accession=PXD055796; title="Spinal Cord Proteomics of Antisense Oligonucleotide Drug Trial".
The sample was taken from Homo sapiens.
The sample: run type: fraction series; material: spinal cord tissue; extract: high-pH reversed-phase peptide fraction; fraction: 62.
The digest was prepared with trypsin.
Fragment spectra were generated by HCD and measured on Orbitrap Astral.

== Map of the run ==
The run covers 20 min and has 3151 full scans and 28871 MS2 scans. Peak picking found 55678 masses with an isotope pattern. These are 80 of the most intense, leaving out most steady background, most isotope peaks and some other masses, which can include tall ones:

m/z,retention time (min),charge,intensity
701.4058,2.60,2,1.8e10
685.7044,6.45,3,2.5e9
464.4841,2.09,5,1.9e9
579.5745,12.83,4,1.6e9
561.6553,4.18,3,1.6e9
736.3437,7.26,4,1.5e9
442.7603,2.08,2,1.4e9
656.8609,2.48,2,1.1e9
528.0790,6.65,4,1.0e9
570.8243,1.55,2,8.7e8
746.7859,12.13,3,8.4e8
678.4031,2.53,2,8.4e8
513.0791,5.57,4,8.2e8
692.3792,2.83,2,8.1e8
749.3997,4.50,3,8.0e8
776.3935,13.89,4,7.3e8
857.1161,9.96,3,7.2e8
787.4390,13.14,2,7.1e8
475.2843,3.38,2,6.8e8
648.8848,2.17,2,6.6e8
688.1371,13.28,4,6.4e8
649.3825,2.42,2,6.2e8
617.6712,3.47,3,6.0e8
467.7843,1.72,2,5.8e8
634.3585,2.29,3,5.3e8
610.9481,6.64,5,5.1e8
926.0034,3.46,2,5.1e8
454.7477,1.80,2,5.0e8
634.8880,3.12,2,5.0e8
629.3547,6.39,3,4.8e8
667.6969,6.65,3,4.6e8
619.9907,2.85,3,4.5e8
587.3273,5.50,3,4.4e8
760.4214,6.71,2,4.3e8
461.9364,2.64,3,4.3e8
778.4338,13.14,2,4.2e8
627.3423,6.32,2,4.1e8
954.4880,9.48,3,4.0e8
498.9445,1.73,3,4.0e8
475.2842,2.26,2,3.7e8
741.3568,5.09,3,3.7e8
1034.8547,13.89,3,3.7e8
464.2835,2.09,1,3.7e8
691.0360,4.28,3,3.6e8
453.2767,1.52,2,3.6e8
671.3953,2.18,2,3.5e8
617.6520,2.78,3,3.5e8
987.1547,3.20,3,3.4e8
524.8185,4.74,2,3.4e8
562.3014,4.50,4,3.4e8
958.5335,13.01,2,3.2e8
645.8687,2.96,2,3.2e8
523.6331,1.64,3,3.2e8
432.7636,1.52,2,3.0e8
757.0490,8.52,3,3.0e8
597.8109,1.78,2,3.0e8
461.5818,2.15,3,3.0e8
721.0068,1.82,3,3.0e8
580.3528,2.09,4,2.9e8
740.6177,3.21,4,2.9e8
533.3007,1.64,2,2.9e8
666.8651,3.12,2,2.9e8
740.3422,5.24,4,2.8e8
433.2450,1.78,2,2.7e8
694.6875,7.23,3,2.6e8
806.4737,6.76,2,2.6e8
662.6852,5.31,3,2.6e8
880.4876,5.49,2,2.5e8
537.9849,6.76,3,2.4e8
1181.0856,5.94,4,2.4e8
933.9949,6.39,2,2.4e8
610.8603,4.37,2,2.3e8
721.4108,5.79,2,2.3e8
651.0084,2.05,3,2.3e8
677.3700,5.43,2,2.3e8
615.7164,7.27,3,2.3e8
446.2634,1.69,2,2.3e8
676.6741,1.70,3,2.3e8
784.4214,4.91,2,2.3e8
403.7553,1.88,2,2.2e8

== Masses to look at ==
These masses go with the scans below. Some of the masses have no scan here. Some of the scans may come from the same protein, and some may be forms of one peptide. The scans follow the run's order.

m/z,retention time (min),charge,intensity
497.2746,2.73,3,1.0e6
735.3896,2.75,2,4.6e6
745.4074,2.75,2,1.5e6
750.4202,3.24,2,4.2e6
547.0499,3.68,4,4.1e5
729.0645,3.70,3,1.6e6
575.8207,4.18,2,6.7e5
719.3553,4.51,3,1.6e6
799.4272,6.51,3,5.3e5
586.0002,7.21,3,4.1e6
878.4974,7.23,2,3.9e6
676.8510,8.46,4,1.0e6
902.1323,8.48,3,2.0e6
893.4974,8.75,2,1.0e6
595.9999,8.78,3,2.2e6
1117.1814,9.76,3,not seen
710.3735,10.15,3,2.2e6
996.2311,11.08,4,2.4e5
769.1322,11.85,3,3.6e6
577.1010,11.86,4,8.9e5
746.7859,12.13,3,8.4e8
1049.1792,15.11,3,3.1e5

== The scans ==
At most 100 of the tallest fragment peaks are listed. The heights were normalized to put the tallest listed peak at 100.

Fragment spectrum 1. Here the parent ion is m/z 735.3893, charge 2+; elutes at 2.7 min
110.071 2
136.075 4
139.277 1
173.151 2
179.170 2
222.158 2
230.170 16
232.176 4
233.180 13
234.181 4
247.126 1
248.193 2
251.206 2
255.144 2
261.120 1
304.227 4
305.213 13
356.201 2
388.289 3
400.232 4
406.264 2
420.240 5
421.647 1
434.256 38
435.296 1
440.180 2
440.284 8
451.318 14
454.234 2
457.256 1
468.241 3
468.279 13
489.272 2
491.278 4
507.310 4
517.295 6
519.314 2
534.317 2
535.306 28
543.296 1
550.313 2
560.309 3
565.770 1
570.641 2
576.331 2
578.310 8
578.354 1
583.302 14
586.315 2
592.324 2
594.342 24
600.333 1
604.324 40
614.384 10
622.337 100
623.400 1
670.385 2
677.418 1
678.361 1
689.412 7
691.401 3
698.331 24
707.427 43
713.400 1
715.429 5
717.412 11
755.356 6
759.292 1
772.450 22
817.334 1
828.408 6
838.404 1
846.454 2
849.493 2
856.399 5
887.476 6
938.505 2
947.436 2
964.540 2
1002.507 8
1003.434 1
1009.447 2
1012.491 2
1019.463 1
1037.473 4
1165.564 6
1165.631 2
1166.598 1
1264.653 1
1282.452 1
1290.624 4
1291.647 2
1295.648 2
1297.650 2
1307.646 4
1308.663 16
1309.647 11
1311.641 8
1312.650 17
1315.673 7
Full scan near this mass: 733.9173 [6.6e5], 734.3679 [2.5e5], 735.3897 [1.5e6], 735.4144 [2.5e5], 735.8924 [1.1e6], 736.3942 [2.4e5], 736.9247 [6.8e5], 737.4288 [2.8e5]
Top hit: [+304.2071]-YDDGTYK[+304.2071]
Assignment confidence: 99%
Source protein: Phosphatidylinositol 3,4,5-trisphosphate-dependent Rac exchanger 1 protein (PREX1, Q8TCU6)
Explained peaks: 136.075 [Y immonium] | 305.213 [whole tag] | 440.284 [a(1)] | 451.318 [y(1)] | 468.279 [b(1)] | 583.302 [b(2)] | 614.384 [y(2)] | 698.331 [b(3)] | 715.429 [y(3)] | 755.356 [b(4)] | 772.450 [y(4)] | 828.408 [a(5)] | 856.399 [b(5)] | 887.476 [y(5)] | 1002.507 [y(6)] | 1019.463 [b(6)]

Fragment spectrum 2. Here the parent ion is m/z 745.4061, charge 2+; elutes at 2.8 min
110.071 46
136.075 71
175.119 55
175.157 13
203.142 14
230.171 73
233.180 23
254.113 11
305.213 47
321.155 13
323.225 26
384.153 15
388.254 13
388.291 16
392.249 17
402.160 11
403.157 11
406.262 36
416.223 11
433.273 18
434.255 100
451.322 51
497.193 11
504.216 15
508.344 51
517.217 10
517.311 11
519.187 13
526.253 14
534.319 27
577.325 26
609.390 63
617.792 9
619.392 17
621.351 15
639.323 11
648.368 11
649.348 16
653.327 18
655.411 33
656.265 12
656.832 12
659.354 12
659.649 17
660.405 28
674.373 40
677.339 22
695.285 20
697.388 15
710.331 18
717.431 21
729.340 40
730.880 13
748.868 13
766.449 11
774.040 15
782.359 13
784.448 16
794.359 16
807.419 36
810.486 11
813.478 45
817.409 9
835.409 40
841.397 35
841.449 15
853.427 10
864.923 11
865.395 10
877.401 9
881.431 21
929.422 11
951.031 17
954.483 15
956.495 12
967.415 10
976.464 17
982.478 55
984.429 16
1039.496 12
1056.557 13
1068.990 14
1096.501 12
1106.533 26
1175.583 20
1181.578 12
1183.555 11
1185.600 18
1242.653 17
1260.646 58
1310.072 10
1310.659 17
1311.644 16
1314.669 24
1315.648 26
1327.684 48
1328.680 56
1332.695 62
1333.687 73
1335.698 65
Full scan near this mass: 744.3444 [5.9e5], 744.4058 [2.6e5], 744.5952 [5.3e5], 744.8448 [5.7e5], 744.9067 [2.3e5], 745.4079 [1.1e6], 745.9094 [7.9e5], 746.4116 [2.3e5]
Top hit: [+304.2071]-EQDGFTGK[+304.2071]
Assignment confidence: 95%
Source protein: Nestin (NES, P48681)
Explained peaks: 305.213 [whole tag] | 406.262 [a(1)] | 434.255 [b(1)] | 451.322 [y(1)] | 508.344 [y(2)] | 534.319 [a(2)] | 609.390 [y(3)] | 649.348 [a(3)] | 677.339 [b(3)] | 813.478 [y(5)] | 881.431 [b(5)] | 954.483 [a(6)] | 982.478 [b(6)] | 1039.496 [b(7)] | 1056.557 [y(7)]

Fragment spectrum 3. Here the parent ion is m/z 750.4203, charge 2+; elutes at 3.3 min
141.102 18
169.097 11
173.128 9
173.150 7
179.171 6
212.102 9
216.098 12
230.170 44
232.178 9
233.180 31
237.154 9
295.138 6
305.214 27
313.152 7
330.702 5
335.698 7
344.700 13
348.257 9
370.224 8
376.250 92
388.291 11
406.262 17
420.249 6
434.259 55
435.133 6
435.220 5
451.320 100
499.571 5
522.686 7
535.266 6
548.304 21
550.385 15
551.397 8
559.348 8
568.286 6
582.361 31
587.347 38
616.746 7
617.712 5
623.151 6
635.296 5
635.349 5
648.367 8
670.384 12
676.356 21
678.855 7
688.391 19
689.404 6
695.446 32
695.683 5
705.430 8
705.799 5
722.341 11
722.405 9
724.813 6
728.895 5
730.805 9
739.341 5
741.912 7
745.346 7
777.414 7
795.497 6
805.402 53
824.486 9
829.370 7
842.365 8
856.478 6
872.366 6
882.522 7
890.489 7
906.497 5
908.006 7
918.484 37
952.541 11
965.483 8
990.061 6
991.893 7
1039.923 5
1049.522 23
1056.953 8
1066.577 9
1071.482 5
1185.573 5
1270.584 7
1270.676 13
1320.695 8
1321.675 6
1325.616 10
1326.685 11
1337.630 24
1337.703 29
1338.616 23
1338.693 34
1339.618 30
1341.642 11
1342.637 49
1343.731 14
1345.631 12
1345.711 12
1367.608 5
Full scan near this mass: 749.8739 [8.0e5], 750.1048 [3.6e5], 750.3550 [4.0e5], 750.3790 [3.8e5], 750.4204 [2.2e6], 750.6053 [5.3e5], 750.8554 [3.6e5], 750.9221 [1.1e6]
Top hit: [+304.2071]-ENQELMK[+304.2071]
Assignment confidence: 99%
Source protein: Nestin (NES, P48681)
Explained peaks: 305.214 [whole tag] | 406.262 [a(1)] | 434.259 [b(1)] | 451.320 [y(1)] | 548.304 [b(2)] | 582.361 [y(2)] | 648.367 [a(3)] | 676.356 [b(3)] | 695.446 [y(3)] | 741.912 [parent-NH3++] | 805.402 [b(4)] | 824.486 [y(4)] | 890.489 [a(5)] | 918.484 [b(5)] | 952.541 [y(5)] | 1049.522 [b(6)] | 1066.577 [y(6)]

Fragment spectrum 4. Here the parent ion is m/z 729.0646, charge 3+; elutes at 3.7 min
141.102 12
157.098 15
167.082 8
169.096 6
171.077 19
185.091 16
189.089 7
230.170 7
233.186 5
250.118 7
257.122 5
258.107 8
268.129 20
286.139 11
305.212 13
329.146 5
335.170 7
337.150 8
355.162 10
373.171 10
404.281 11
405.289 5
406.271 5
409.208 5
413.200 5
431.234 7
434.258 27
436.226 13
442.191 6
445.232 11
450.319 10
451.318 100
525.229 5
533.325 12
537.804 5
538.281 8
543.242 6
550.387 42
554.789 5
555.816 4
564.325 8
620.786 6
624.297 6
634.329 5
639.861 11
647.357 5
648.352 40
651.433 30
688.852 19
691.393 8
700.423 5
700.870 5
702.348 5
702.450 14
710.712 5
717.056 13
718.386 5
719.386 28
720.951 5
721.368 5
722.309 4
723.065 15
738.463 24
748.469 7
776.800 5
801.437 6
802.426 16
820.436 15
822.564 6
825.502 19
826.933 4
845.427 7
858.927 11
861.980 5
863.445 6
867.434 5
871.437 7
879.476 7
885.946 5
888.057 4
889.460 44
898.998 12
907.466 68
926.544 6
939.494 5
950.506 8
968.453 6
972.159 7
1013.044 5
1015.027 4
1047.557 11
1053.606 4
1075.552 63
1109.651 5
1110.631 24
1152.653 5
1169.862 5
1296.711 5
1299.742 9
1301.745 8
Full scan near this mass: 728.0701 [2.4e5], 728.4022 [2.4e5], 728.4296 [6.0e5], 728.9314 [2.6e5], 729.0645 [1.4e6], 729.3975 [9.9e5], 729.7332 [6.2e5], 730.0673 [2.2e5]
Top hit: [+304.2071]-EVDATSPAPSTSSTVK[+304.2071]
Assignment confidence: 99%
Source protein: Gamma-interferon-inducible protein 16 (IFI16, Q16666)
Explained peaks: 141.102 [internal PA-CO] | 157.098 [internal SP-CO] | 167.082 [internal SP-H2O] | 169.096 [internal PA] | 185.091 [internal SP] | 286.139 [internal VDA] | 305.212 [whole tag] | 373.171 [internal PSTS] | 434.258 [b(1)] | 451.318 [y(1)] | 533.325 [b(2)] | 550.387 [y(2)] | 555.816 [y(8)++] | 639.861 [y(10)++] | 648.352 [b(3)] | 651.433 [y(3)] | 691.393 [a(4)] | 719.386 [b(4)] | 723.065 [parent-H2O+++] | 738.463 [y(4)] | 802.426 [b(5)-H2O] | 820.436 [b(5)] | 825.502 [y(5)] | 826.933 [y(14)++] | 879.476 [a(6)] | 889.460 [b(6)-H2O] | 907.466 [b(6)] | 926.544 [y(6)] | 1047.557 [a(8)] | 1075.552 [b(8)] | 1110.631 [y(8)]

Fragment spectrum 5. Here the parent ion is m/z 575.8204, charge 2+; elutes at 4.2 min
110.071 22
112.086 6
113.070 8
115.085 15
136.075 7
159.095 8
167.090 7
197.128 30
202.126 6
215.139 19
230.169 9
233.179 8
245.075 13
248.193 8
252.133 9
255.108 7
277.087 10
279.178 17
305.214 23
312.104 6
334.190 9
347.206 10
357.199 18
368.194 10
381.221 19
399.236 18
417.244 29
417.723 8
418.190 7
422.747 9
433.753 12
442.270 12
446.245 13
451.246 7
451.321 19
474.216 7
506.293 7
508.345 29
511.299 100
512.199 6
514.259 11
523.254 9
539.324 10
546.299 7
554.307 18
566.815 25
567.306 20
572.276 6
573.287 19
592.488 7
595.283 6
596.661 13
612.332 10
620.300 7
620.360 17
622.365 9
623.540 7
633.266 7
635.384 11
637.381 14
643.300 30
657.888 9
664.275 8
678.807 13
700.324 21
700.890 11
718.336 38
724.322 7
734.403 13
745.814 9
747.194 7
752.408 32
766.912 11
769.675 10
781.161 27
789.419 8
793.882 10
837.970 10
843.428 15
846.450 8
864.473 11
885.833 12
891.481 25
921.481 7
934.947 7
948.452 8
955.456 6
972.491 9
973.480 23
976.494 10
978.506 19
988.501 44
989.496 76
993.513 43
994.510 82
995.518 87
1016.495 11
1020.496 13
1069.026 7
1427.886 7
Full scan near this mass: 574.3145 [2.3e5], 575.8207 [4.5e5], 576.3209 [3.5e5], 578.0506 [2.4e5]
Top hit: no confident match

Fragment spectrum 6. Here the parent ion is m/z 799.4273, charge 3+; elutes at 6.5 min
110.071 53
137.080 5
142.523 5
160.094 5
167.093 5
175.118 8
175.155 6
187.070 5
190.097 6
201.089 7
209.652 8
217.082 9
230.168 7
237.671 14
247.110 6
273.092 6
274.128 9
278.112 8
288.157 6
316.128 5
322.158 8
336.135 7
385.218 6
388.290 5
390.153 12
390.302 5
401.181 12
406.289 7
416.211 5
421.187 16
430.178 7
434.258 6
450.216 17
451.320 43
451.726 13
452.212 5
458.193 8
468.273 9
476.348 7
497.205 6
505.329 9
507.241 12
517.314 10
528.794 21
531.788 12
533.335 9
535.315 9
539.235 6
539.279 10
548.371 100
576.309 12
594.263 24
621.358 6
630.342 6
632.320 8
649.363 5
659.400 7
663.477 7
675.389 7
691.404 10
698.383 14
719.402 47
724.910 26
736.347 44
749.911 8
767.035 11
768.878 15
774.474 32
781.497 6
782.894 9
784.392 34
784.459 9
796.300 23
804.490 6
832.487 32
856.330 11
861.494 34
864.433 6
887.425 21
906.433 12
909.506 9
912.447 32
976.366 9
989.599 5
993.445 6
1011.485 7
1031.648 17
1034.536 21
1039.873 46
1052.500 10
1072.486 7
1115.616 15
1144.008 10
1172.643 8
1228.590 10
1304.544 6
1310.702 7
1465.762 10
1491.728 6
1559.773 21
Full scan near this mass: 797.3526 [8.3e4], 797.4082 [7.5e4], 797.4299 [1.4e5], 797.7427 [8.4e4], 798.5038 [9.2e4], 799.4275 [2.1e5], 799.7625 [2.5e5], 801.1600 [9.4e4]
Top hit: [+304.2071]-EVWIPGEGHPESPEPK[+304.2071]
Assignment confidence: 99%
Source protein: Nestin (NES, P48681)
Explained peaks: 110.071 [H immonium] | 434.258 [b(1)] | 451.320 [y(1)] | 505.329 [a(2)] | 533.335 [b(2)] | 548.371 [y(2)] | 659.400 [y(3)-H2O] | 691.404 [a(3)] | 719.402 [b(3)] | 774.474 [y(4)] | 782.894 [y(12)++] | 804.490 [a(4)] | 832.487 [b(4)] | 861.494 [y(5)] | 1115.616 [b(7)] | 1172.643 [b(8)]

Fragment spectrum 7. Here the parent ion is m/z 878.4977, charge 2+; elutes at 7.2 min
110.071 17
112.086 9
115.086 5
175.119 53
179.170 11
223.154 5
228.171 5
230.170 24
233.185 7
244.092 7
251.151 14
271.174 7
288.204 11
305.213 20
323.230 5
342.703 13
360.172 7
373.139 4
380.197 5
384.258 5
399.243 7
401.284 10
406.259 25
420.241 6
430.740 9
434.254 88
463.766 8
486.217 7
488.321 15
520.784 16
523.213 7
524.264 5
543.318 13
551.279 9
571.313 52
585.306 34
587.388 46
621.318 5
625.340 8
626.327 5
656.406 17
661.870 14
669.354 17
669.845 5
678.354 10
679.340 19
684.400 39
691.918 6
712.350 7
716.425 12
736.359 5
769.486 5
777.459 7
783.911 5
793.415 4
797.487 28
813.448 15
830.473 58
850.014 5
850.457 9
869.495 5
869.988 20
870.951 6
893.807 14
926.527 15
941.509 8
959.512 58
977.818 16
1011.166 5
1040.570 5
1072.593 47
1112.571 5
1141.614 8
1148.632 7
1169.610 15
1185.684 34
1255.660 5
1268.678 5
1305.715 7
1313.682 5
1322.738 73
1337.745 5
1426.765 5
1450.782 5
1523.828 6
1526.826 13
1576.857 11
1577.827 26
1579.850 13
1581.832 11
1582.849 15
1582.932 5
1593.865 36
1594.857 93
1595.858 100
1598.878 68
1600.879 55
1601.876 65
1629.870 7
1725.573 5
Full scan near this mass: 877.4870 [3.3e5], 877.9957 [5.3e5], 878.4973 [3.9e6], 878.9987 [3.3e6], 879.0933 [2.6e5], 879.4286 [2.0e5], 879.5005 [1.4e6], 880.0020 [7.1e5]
Top hit: [+304.2071]-EHLIENEVSILR
Assignment confidence: 99%
Source protein: Serine/threonine-protein kinase DCLK2 (DCLK2, Q8N568)
Explained peaks: 110.071 [H immonium] | 112.086 [R-NH3 immonium] | 175.119 [y(1)] | 223.154 [internal HL-CO] | 244.092 [internal EN] | 251.151 [internal HL] | 271.174 [y(2)-NH3] | 288.204 [y(2)] | 305.213 [whole tag] | 384.258 [y(3)-NH3] | 401.284 [y(3)] | 406.259 [a(1)] | 434.254 [b(1)] | 486.217 [internal IENE] | 488.321 [y(4)] | 520.784 [b(6)++] | 543.318 [a(2)] | 571.313 [b(2)] | 585.306 [b(7)++] | 587.388 [y(5)] | 626.327 [b(8)-NH3++] | 656.406 [a(3)] | 661.870 [y(11)++] | 669.354 [b(9)-H2O++] | 669.845 [b(9)-NH3++] | 678.354 [b(9)++] | 684.400 [b(3)] | 716.425 [y(6)] | 769.486 [a(4)] | 797.487 [b(4)] | 813.448 [y(7)-NH3] | 830.473 [y(7)] | 869.495 [parent-H2O++] | 869.988 [parent-NH3++] | 926.527 [b(5)] | 941.509 [y(8)-H2O] | 959.512 [y(8)] | 1040.570 [b(6)] | 1072.593 [y(9)] | 1141.614 [a(7)] | 1169.610 [b(7)] | 1185.684 [y(10)] | 1268.678 [b(8)] | 1305.715 [y(11)-NH3] | 1322.738 [y(11)] | 1450.782 [b(10)-H2O]

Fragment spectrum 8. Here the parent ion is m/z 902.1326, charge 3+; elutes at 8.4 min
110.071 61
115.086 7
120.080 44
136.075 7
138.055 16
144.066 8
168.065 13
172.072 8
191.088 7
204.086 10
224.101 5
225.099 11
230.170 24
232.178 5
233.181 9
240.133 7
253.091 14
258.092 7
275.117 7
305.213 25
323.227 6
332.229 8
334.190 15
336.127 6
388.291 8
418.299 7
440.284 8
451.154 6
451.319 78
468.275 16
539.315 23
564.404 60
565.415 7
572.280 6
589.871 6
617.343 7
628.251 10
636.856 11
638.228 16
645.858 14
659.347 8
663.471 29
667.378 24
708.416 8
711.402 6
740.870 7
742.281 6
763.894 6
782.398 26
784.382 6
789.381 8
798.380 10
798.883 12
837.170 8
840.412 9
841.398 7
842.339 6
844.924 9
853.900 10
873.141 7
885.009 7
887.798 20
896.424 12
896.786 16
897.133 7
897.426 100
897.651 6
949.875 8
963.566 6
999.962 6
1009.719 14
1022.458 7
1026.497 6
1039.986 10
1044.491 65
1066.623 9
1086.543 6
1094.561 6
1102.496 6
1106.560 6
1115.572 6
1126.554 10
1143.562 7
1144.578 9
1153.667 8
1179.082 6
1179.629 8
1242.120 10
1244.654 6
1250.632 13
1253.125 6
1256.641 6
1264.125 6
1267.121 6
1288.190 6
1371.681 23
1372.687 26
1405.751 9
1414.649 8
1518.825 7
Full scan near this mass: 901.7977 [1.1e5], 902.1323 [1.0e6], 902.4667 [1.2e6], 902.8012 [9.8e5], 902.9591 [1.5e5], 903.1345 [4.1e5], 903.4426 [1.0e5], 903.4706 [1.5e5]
Top hit: [+304.2071]-YAQDDFVLDHSEC[+57.0215]RVLK[+304.2071] via the M+1 peak
Assignment confidence: 90%
Source protein: Serine/threonine-protein kinase DCLK2 (DCLK2, Q8N568)
Explained peaks: 110.071 [H immonium] | 120.080 [F immonium] | 136.075 [Y immonium] | 225.099 [internal HS] | 253.091 [internal DH] | 305.213 [whole tag] | 440.284 [a(1)] | 451.319 [y(1)] | 468.275 [b(1)] | 539.315 [b(2)] | 564.404 [y(2)] | 663.471 [y(3)] | 667.378 [b(3)] | 782.398 [b(4)] | 789.381 [b(11)-H2O++] | 798.380 [b(11)++] | 798.883 [b(11)++ isotope] | 853.900 [b(12)-H2O++] | 897.426 [b(5)] | 1044.491 [b(6)] | 1115.572 [a(7)] | 1143.562 [b(7)] | 1256.641 [b(8)] | 1371.681 [b(9)] | 1372.687 [b(9) isotope]

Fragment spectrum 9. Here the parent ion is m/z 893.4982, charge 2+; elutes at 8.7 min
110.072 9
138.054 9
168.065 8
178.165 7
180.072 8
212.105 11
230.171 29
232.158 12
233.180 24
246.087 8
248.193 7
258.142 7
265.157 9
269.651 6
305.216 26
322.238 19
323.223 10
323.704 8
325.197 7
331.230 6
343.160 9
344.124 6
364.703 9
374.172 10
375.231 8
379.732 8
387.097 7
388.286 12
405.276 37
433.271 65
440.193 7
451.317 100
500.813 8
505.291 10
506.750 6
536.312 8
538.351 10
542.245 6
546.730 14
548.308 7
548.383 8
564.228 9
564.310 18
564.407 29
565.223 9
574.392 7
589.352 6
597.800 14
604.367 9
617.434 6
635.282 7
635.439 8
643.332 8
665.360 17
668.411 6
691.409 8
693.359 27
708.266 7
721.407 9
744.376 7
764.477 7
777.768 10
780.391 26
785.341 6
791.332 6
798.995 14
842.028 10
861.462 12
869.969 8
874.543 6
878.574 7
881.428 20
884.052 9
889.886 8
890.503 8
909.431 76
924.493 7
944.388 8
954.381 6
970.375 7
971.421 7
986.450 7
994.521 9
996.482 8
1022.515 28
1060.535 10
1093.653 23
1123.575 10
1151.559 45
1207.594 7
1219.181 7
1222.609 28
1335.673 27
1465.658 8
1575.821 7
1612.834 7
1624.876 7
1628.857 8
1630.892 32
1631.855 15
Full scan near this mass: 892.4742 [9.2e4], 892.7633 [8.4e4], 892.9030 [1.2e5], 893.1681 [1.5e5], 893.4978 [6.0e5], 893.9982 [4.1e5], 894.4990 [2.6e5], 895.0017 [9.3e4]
Top hit: [+304.2071]-QMESELEALK[+304.2071]
Assignment confidence: 99%
Source protein: Serine/threonine-protein kinase MRCK beta (CDC42BPB, Q9Y5S2)
Explained peaks: 305.216 [whole tag] | 405.276 [a(1)] | 433.271 [b(1)] | 451.317 [y(1)] | 536.312 [a(2)] | 564.310 [b(2)] | 564.407 [y(2)] | 617.434 [y(3)-H2O] | 635.439 [y(3)] | 665.360 [a(3)] | 693.359 [b(3)] | 764.477 [y(4)] | 780.391 [b(4)] | 909.431 [b(5)] | 994.521 [a(6)] | 1022.515 [b(6)] | 1093.653 [y(7)] | 1151.559 [b(7)] | 1222.609 [b(8)] | 1335.673 [b(9)]

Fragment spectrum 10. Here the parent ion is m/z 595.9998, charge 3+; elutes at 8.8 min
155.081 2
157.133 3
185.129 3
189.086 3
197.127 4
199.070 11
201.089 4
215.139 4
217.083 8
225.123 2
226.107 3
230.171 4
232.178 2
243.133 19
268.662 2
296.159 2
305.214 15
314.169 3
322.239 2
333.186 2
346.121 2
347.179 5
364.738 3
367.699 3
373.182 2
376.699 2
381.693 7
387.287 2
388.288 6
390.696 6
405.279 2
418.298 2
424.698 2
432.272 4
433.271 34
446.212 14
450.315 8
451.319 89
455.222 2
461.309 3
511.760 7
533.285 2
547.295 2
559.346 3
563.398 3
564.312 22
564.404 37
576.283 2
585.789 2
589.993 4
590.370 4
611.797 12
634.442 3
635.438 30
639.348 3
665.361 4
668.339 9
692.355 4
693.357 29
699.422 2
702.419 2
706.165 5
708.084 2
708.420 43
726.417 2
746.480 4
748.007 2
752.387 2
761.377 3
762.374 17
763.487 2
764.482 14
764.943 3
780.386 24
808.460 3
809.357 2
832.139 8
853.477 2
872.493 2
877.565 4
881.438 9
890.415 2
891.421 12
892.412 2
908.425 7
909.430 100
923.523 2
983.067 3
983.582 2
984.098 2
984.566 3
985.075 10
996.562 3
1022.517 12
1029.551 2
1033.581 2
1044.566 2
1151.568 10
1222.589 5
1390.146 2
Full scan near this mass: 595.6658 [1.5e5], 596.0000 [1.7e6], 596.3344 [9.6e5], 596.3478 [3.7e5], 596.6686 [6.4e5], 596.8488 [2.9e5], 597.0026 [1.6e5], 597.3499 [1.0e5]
The same neutral mass as scan 9, in a different charge state and at about the same time. Shared peaks include scan 9's b(5), b(6), b(7), b(8), y(1), y(2), y(3) and y(4).
Top hit: [+304.2071]-QMESELEALK[+304.2071]
Assignment confidence: 99%
Source protein: Serine/threonine-protein kinase MRCK beta (CDC42BPB, Q9Y5S2)
Explained peaks: 157.133 [internal AL-CO] | 185.129 [internal AL] | 189.086 [internal ES-CO] | 199.070 [internal ES-H2O] | 215.139 [internal EL-CO] | 217.083 [internal ES] | 225.123 [internal EL-H2O] | 243.133 [internal EL] | 296.159 [internal LEA-H2O] | 305.214 [whole tag] | 314.169 [internal LEA] | 346.121 [internal ESE] | 405.279 [a(1)] | 433.271 [b(1)] | 451.319 [y(1)] | 564.312 [b(2)] | 564.404 [y(2)] | 589.993 [parent-H2O+++] | 635.438 [y(3)] | 665.361 [a(3)] | 693.357 [b(3)] | 746.480 [y(4)-H2O] | 752.387 [a(4)] | 762.374 [b(4)-H2O] | 764.482 [y(4)] | 780.386 [b(4)] | 877.565 [y(5)] | 881.438 [a(5)] | 891.421 [b(5)-H2O] | 892.412 [b(5)-NH3] | 909.430 [b(5)] | 1022.517 [b(6)] | 1151.568 [b(7)] | 1222.589 [b(8)]

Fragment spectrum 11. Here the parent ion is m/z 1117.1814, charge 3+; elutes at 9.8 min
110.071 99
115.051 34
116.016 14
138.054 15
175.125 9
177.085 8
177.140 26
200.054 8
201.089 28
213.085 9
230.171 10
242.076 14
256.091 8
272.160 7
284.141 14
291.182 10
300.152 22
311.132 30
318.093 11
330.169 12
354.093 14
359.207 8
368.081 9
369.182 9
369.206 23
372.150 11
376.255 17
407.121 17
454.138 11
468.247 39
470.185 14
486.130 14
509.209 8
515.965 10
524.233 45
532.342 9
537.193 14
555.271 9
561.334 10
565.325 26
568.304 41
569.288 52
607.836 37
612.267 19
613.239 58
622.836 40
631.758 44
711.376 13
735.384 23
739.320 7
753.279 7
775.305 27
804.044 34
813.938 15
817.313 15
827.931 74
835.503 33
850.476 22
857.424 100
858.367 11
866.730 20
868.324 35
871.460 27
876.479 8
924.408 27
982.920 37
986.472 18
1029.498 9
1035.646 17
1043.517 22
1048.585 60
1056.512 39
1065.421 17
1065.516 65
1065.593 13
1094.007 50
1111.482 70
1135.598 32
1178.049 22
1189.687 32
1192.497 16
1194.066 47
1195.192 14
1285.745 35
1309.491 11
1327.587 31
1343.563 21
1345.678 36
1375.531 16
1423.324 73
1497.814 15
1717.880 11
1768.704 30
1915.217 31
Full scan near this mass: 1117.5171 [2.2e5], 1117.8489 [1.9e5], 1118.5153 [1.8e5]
Top hit: [+304.2071]-C[+57.0215]TAGQILSHPWVSDDASQENNMQAEVTG
Assignment confidence: 85%
Source protein: Serine/threonine-protein kinase DCLK2 (DCLK2, Q8N568)
Explained peaks: 110.071 [H immonium] | 177.085 [y(2)] | 827.931 [b(12)++] | 871.460 [b(13)++] | 986.472 [b(15)++] | 1048.585 [b(7)] | 1056.512 [b(17)-H2O++] | 1065.516 [b(17)++] | 1135.598 [b(8)] | 1194.066 [b(19)++]

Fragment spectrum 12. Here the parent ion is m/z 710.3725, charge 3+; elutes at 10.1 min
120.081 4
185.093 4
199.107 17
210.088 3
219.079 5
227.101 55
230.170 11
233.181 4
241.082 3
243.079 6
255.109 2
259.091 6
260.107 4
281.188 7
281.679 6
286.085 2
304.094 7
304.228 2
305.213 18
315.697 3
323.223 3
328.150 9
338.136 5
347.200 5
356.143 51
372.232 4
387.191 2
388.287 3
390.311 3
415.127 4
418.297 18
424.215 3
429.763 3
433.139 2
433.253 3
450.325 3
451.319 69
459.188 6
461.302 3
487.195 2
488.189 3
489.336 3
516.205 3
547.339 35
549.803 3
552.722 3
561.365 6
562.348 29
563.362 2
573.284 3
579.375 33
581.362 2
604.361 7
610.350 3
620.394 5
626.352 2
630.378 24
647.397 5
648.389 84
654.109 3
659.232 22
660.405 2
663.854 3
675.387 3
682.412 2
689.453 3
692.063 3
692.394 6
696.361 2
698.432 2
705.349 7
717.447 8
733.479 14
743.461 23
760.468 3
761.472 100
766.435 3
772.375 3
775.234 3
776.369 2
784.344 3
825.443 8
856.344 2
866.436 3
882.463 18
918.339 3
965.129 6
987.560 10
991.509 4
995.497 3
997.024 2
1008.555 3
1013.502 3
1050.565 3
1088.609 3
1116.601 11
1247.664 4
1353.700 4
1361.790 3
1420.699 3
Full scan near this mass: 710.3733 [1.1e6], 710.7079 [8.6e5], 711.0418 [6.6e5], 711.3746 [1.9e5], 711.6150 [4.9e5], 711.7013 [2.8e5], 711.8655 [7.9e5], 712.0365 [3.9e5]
Top hit: [+304.2071]-LETLPEEMGDMQK[+304.2071]
Assignment confidence: 99%
Source protein: Erbin (ERBIN, Q96RT1)
Explained peaks: 199.107 [internal PE-CO] | 227.101 [internal PE] | 241.082 [internal EE-H2O] | 259.091 [internal EE] | 260.107 [internal MQ] | 281.679 [y(2)-NH3++] | 304.094 [internal MGD] | 305.213 [whole tag] | 338.136 [internal PEE-H2O] | 347.200 [y(3)-NH3++] | 356.143 [internal PEE] | 418.297 [b(1)] | 433.139 [internal EMGD] | 451.319 [y(1)] | 547.339 [b(2)] | 561.365 [y(2)-H2O] | 562.348 [y(2)-NH3] | 579.375 [y(2)] | 620.394 [a(3)] | 630.378 [b(3)-H2O] | 648.389 [b(3)] | 659.232 [internal PEEMGD] | 733.479 [a(4)] | 743.461 [b(4)-H2O] | 761.472 [b(4)] | 825.443 [y(4)] | 882.463 [y(5)] | 987.560 [b(6)] | 995.497 [y(6)-H2O] | 1013.502 [y(6)] | 1088.609 [a(7)] | 1116.601 [b(7)]

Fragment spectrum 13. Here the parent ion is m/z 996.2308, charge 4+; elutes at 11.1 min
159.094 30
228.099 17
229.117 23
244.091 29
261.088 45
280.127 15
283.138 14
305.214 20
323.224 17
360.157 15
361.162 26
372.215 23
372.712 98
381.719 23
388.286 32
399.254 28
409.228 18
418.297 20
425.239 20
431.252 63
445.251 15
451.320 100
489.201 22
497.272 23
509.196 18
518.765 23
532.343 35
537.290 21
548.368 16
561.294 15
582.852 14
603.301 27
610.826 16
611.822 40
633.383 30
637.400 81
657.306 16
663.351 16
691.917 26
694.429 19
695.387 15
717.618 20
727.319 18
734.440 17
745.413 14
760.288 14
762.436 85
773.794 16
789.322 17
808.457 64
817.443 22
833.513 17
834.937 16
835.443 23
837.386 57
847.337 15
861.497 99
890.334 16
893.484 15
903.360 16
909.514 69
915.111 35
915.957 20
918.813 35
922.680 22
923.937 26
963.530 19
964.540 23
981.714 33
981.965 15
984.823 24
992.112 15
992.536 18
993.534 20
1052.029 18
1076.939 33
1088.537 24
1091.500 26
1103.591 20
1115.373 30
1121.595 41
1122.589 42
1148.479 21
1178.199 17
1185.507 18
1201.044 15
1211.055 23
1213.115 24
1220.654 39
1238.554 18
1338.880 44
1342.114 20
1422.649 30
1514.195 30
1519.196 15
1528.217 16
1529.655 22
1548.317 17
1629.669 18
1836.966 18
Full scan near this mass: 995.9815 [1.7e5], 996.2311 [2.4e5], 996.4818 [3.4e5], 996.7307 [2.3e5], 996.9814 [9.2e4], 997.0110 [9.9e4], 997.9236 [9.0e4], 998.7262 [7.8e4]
Top hit: [+304.2071]-INTEVMEVENVEDGTADYHSNGYTVTNGWK[+304.2071] via the M+1 peak
Assignment confidence: 90%
Source protein: Phosphatidylinositol 3,4,5-trisphosphate-dependent Rac exchanger 1 protein (PREX1, Q8TCU6)
Explained peaks: 159.094 [W immonium] | 305.214 [whole tag] | 360.157 [internal EVM] | 418.297 [b(1)] | 451.320 [y(1)] | 489.201 [internal EVME] | 532.343 [b(2)] | 633.383 [b(3)] | 637.400 [y(2)] | 694.429 [y(3)] | 734.440 [a(4)] | 745.413 [b(4)-NH3] | 762.436 [b(4)] | 808.457 [y(4)] | 861.497 [b(5)] | 909.514 [y(5)] | 915.957 [y(13)++] | 964.540 [a(6)] | 992.536 [b(6)] | 993.534 [b(6) isotope] | 1103.591 [b(7)-H2O] | 1121.595 [b(7)] | 1122.589 [b(7) isotope] | 1201.044 [y(19)-H2O++] | 1220.654 [b(8)] | 1528.217 [b(25)-NH3++]

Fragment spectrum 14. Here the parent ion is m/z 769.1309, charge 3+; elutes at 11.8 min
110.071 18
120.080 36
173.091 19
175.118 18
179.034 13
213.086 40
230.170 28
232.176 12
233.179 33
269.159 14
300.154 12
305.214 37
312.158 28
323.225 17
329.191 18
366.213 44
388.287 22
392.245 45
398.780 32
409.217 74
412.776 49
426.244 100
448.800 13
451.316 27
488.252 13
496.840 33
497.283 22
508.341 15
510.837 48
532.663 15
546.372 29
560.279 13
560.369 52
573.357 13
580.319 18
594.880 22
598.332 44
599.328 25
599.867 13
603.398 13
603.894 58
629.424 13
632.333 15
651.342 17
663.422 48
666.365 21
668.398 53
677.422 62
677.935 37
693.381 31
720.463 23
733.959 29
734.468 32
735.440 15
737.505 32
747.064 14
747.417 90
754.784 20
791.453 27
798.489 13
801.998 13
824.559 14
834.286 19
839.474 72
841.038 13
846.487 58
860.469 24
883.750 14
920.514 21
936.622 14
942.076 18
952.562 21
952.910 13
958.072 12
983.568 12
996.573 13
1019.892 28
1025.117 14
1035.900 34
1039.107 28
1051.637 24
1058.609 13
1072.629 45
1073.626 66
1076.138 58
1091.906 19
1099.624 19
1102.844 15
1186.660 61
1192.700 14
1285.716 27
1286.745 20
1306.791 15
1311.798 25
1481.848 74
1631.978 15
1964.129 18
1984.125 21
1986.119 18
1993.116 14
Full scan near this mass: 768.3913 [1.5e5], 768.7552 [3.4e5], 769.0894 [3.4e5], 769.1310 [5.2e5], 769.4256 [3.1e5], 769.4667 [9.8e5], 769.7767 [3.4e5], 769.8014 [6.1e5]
Top hit: [+304.2071]-SK[+304.2071]PVVSFIAGLTAPPGR
Assignment confidence: 99%
Source protein: Succinate--CoA ligase [ADP/GDP-forming] subunit alpha, mitochondrial (SUCLG1, P53597)
Explained peaks: 120.080 [F immonium] | 175.118 [y(1)] | 305.214 [whole tag] | 329.191 [y(3)] | 392.245 [b(1)] | 409.217 [y(4)-NH3] | 412.776 [b(2)++] | 426.244 [y(4)] | 497.283 [y(5)] | 510.837 [b(4)++] | 560.369 [b(5)++] | 580.319 [y(6)-H2O] | 594.880 [b(6)-H2O++] | 598.332 [y(6)] | 603.894 [b(6)++] | 677.422 [b(7)++] | 733.959 [b(8)++] | 734.468 [b(8)++ isotope] | 824.559 [b(2)] | 839.474 [y(9)] | 952.562 [y(10)] | 1099.624 [y(11)] | 1186.660 [y(12)] | 1285.716 [y(13)] | 1481.848 [y(15)]

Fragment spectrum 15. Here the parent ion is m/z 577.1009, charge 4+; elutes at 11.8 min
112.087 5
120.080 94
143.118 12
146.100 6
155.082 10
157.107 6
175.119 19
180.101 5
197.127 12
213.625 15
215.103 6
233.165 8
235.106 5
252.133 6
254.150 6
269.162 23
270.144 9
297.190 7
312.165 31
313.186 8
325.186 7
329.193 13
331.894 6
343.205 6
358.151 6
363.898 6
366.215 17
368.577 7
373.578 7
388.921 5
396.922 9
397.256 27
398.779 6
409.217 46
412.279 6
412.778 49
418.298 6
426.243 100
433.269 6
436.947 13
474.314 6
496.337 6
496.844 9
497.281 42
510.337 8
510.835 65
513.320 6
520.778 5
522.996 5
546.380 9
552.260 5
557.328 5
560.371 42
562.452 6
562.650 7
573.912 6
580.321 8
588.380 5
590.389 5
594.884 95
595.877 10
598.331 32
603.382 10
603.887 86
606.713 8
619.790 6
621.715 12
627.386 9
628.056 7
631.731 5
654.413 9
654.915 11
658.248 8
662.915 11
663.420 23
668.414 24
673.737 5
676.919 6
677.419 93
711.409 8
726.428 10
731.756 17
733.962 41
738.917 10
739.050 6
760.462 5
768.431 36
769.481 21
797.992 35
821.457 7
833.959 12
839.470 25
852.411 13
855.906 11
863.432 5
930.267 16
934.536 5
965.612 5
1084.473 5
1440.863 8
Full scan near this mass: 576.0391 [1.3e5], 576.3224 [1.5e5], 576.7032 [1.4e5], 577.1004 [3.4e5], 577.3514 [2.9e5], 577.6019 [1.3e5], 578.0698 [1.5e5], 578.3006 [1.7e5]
Same neutral mass as scan 14, at another charge and at about the same time. Shared peaks include that scan's b(7)++, b(8)++, y(1), y(3), y(4), y(5), y(6) and y(9).
Top hit: [+304.2071]-SK[+304.2071]PVVSFIAGLTAPPGR
Assignment confidence: 99%
Source protein: Succinate--CoA ligase [ADP/GDP-forming] subunit alpha, mitochondrial (SUCLG1, P53597)
Explained peaks: 112.087 [R-NH3 immonium] | 120.080 [F immonium] | 155.082 [internal PG] | 157.107 [y(1)-H2O] | 175.119 [y(1)] | 197.127 [internal PV] | 213.625 [y(4)++] | 235.106 [internal SF] | 252.133 [internal PPG] | 270.144 [internal TAP] | 312.165 [y(3)-NH3] | 329.193 [y(3)] | 409.217 [y(4)-NH3] | 412.778 [b(2)++] | 426.243 [y(4)] | 497.281 [y(5)] | 510.835 [b(4)++] | 560.371 [b(5)++] | 580.321 [y(6)-H2O] | 594.884 [b(6)-H2O++] | 598.331 [y(6)] | 603.887 [b(6)++] | 668.414 [b(7)-H2O++] | 677.419 [b(7)++] | 711.409 [y(7)] | 733.962 [b(8)++] | 768.431 [y(8)] | 769.481 [b(9)++] | 797.992 [b(10)++] | 821.457 [y(9)-H2O] | 839.470 [y(9)] | 934.536 [y(10)-H2O]

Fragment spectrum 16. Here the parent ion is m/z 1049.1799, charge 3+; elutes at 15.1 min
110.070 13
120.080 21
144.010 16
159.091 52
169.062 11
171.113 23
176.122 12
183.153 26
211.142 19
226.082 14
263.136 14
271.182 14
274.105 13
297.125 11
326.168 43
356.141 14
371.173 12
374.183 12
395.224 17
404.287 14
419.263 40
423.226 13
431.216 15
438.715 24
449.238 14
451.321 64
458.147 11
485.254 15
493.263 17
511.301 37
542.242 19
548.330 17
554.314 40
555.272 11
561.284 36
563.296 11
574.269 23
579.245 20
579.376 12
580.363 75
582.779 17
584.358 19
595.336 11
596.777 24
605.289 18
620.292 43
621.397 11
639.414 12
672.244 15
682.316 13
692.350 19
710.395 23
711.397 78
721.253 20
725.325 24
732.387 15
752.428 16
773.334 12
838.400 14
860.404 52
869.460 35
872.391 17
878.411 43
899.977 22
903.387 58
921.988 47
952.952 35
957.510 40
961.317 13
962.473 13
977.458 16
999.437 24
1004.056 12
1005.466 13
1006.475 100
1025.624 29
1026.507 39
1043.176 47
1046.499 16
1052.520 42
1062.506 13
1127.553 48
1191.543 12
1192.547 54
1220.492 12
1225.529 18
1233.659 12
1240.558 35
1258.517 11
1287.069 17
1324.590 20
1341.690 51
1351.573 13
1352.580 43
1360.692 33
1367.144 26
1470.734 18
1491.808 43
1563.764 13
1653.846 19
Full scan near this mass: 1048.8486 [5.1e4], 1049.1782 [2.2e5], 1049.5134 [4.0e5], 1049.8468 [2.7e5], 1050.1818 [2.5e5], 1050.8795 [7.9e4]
Top hit: [+304.2071]-NTGDADQWC[+57.0215]PLLETLTDAEMEK[+304.2071]
Assignment confidence: 99%
Source protein: SWI/SNF-related matrix-associated actin-dependent regulator of chromatin subfamily B member 1 (SMARCB1, Q12824)
Explained peaks: 159.091 [W immonium] | 274.105 [internal TGD] | 371.173 [internal C[+57.0215]PL] | 419.263 [b(1)] | 431.216 [internal TLTD] | 451.321 [y(1)] | 554.314 [internal PLLET] | 555.272 [y(7)-H2O++] | 580.363 [y(2)] | 692.350 [b(4)] | 711.397 [y(3)] | 860.404 [b(6)-H2O] | 878.411 [b(6)] | 1006.475 [b(7)] | 1026.507 [y(6)] | 1043.176 [parent-H2O+++] | 1127.553 [y(7)] | 1192.547 [b(8)] | 1324.590 [a(9)] | 1341.690 [y(9)] | 1352.580 [b(9)] | 1470.734 [y(10)]

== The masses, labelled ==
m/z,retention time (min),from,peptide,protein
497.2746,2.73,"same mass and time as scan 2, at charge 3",[+304.2071]-EQDGFTGK[+304.2071],NES
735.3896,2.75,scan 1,[+304.2071]-YDDGTYK[+304.2071],PREX1
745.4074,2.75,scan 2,[+304.2071]-EQDGFTGK[+304.2071],NES
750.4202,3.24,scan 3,[+304.2071]-ENQELMK[+304.2071],NES
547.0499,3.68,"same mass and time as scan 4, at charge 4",[+304.2071]-EVDATSPAPSTSSTVK[+304.2071],IFI16
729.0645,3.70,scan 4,[+304.2071]-EVDATSPAPSTSSTVK[+304.2071],IFI16
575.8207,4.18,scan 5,unknown,-
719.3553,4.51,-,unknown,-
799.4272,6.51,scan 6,[+304.2071]-EVWIPGEGHPESPEPK[+304.2071],NES
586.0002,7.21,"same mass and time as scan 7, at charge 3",[+304.2071]-EHLIENEVSILR,DCLK2
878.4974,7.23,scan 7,[+304.2071]-EHLIENEVSILR,DCLK2
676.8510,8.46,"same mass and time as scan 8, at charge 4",[+304.2071]-YAQDDFVLDHSEC[+57.0215]RVLK[+304.2071] via the M+1 peak,DCLK2
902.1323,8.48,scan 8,[+304.2071]-YAQDDFVLDHSEC[+57.0215]RVLK[+304.2071] via the M+1 peak,DCLK2
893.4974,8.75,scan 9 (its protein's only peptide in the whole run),[+304.2071]-QMESELEALK[+304.2071],CDC42BPB (rests on one peptide)
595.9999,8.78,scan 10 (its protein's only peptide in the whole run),[+304.2071]-QMESELEALK[+304.2071],CDC42BPB (rests on one peptide)
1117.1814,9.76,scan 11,[+304.2071]-C[+57.0215]TAGQILSHPWVSDDASQENNMQAEVTG,DCLK2
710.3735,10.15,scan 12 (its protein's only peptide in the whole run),[+304.2071]-LETLPEEMGDMQK[+304.2071],ERBIN (rests on one peptide)
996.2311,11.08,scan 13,[+304.2071]-INTEVMEVENVEDGTADYHSNGYTVTNGWK[+304.2071] via the M+1 peak,PREX1
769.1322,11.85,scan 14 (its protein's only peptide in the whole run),[+304.2071]-SK[+304.2071]PVVSFIAGLTAPPGR,SUCLG1 (rests on one peptide)
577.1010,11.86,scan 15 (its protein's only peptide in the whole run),[+304.2071]-SK[+304.2071]PVVSFIAGLTAPPGR,SUCLG1 (rests on one peptide)
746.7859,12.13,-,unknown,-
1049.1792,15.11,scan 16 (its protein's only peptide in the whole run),[+304.2071]-NTGDADQWC[+57.0215]PLLETLTDAEMEK[+304.2071],SMARCB1 (rests on one peptide)

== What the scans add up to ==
- Scans 1 and 13: 2 peptides of Phosphatidylinositol 3,4,5-trisphosphate-dependent Rac exchanger 1 protein (PREX1, Q8TCU6). These scans cover residues 331-360 and 496-502 of its 1659 residues.
- Scans 2, 3 and 6: 3 peptides of Nestin (NES, P48681). These scans cover residues 631-637, 984-991 and 1005-1020 of its 1621 residues.
- Scans 7, 8 and 11: 3 peptides of Serine/threonine-protein kinase DCLK2 (DCLK2, Q8N568). These scans cover residues 276-292, 434-445 and 640-667 of its 766 residues.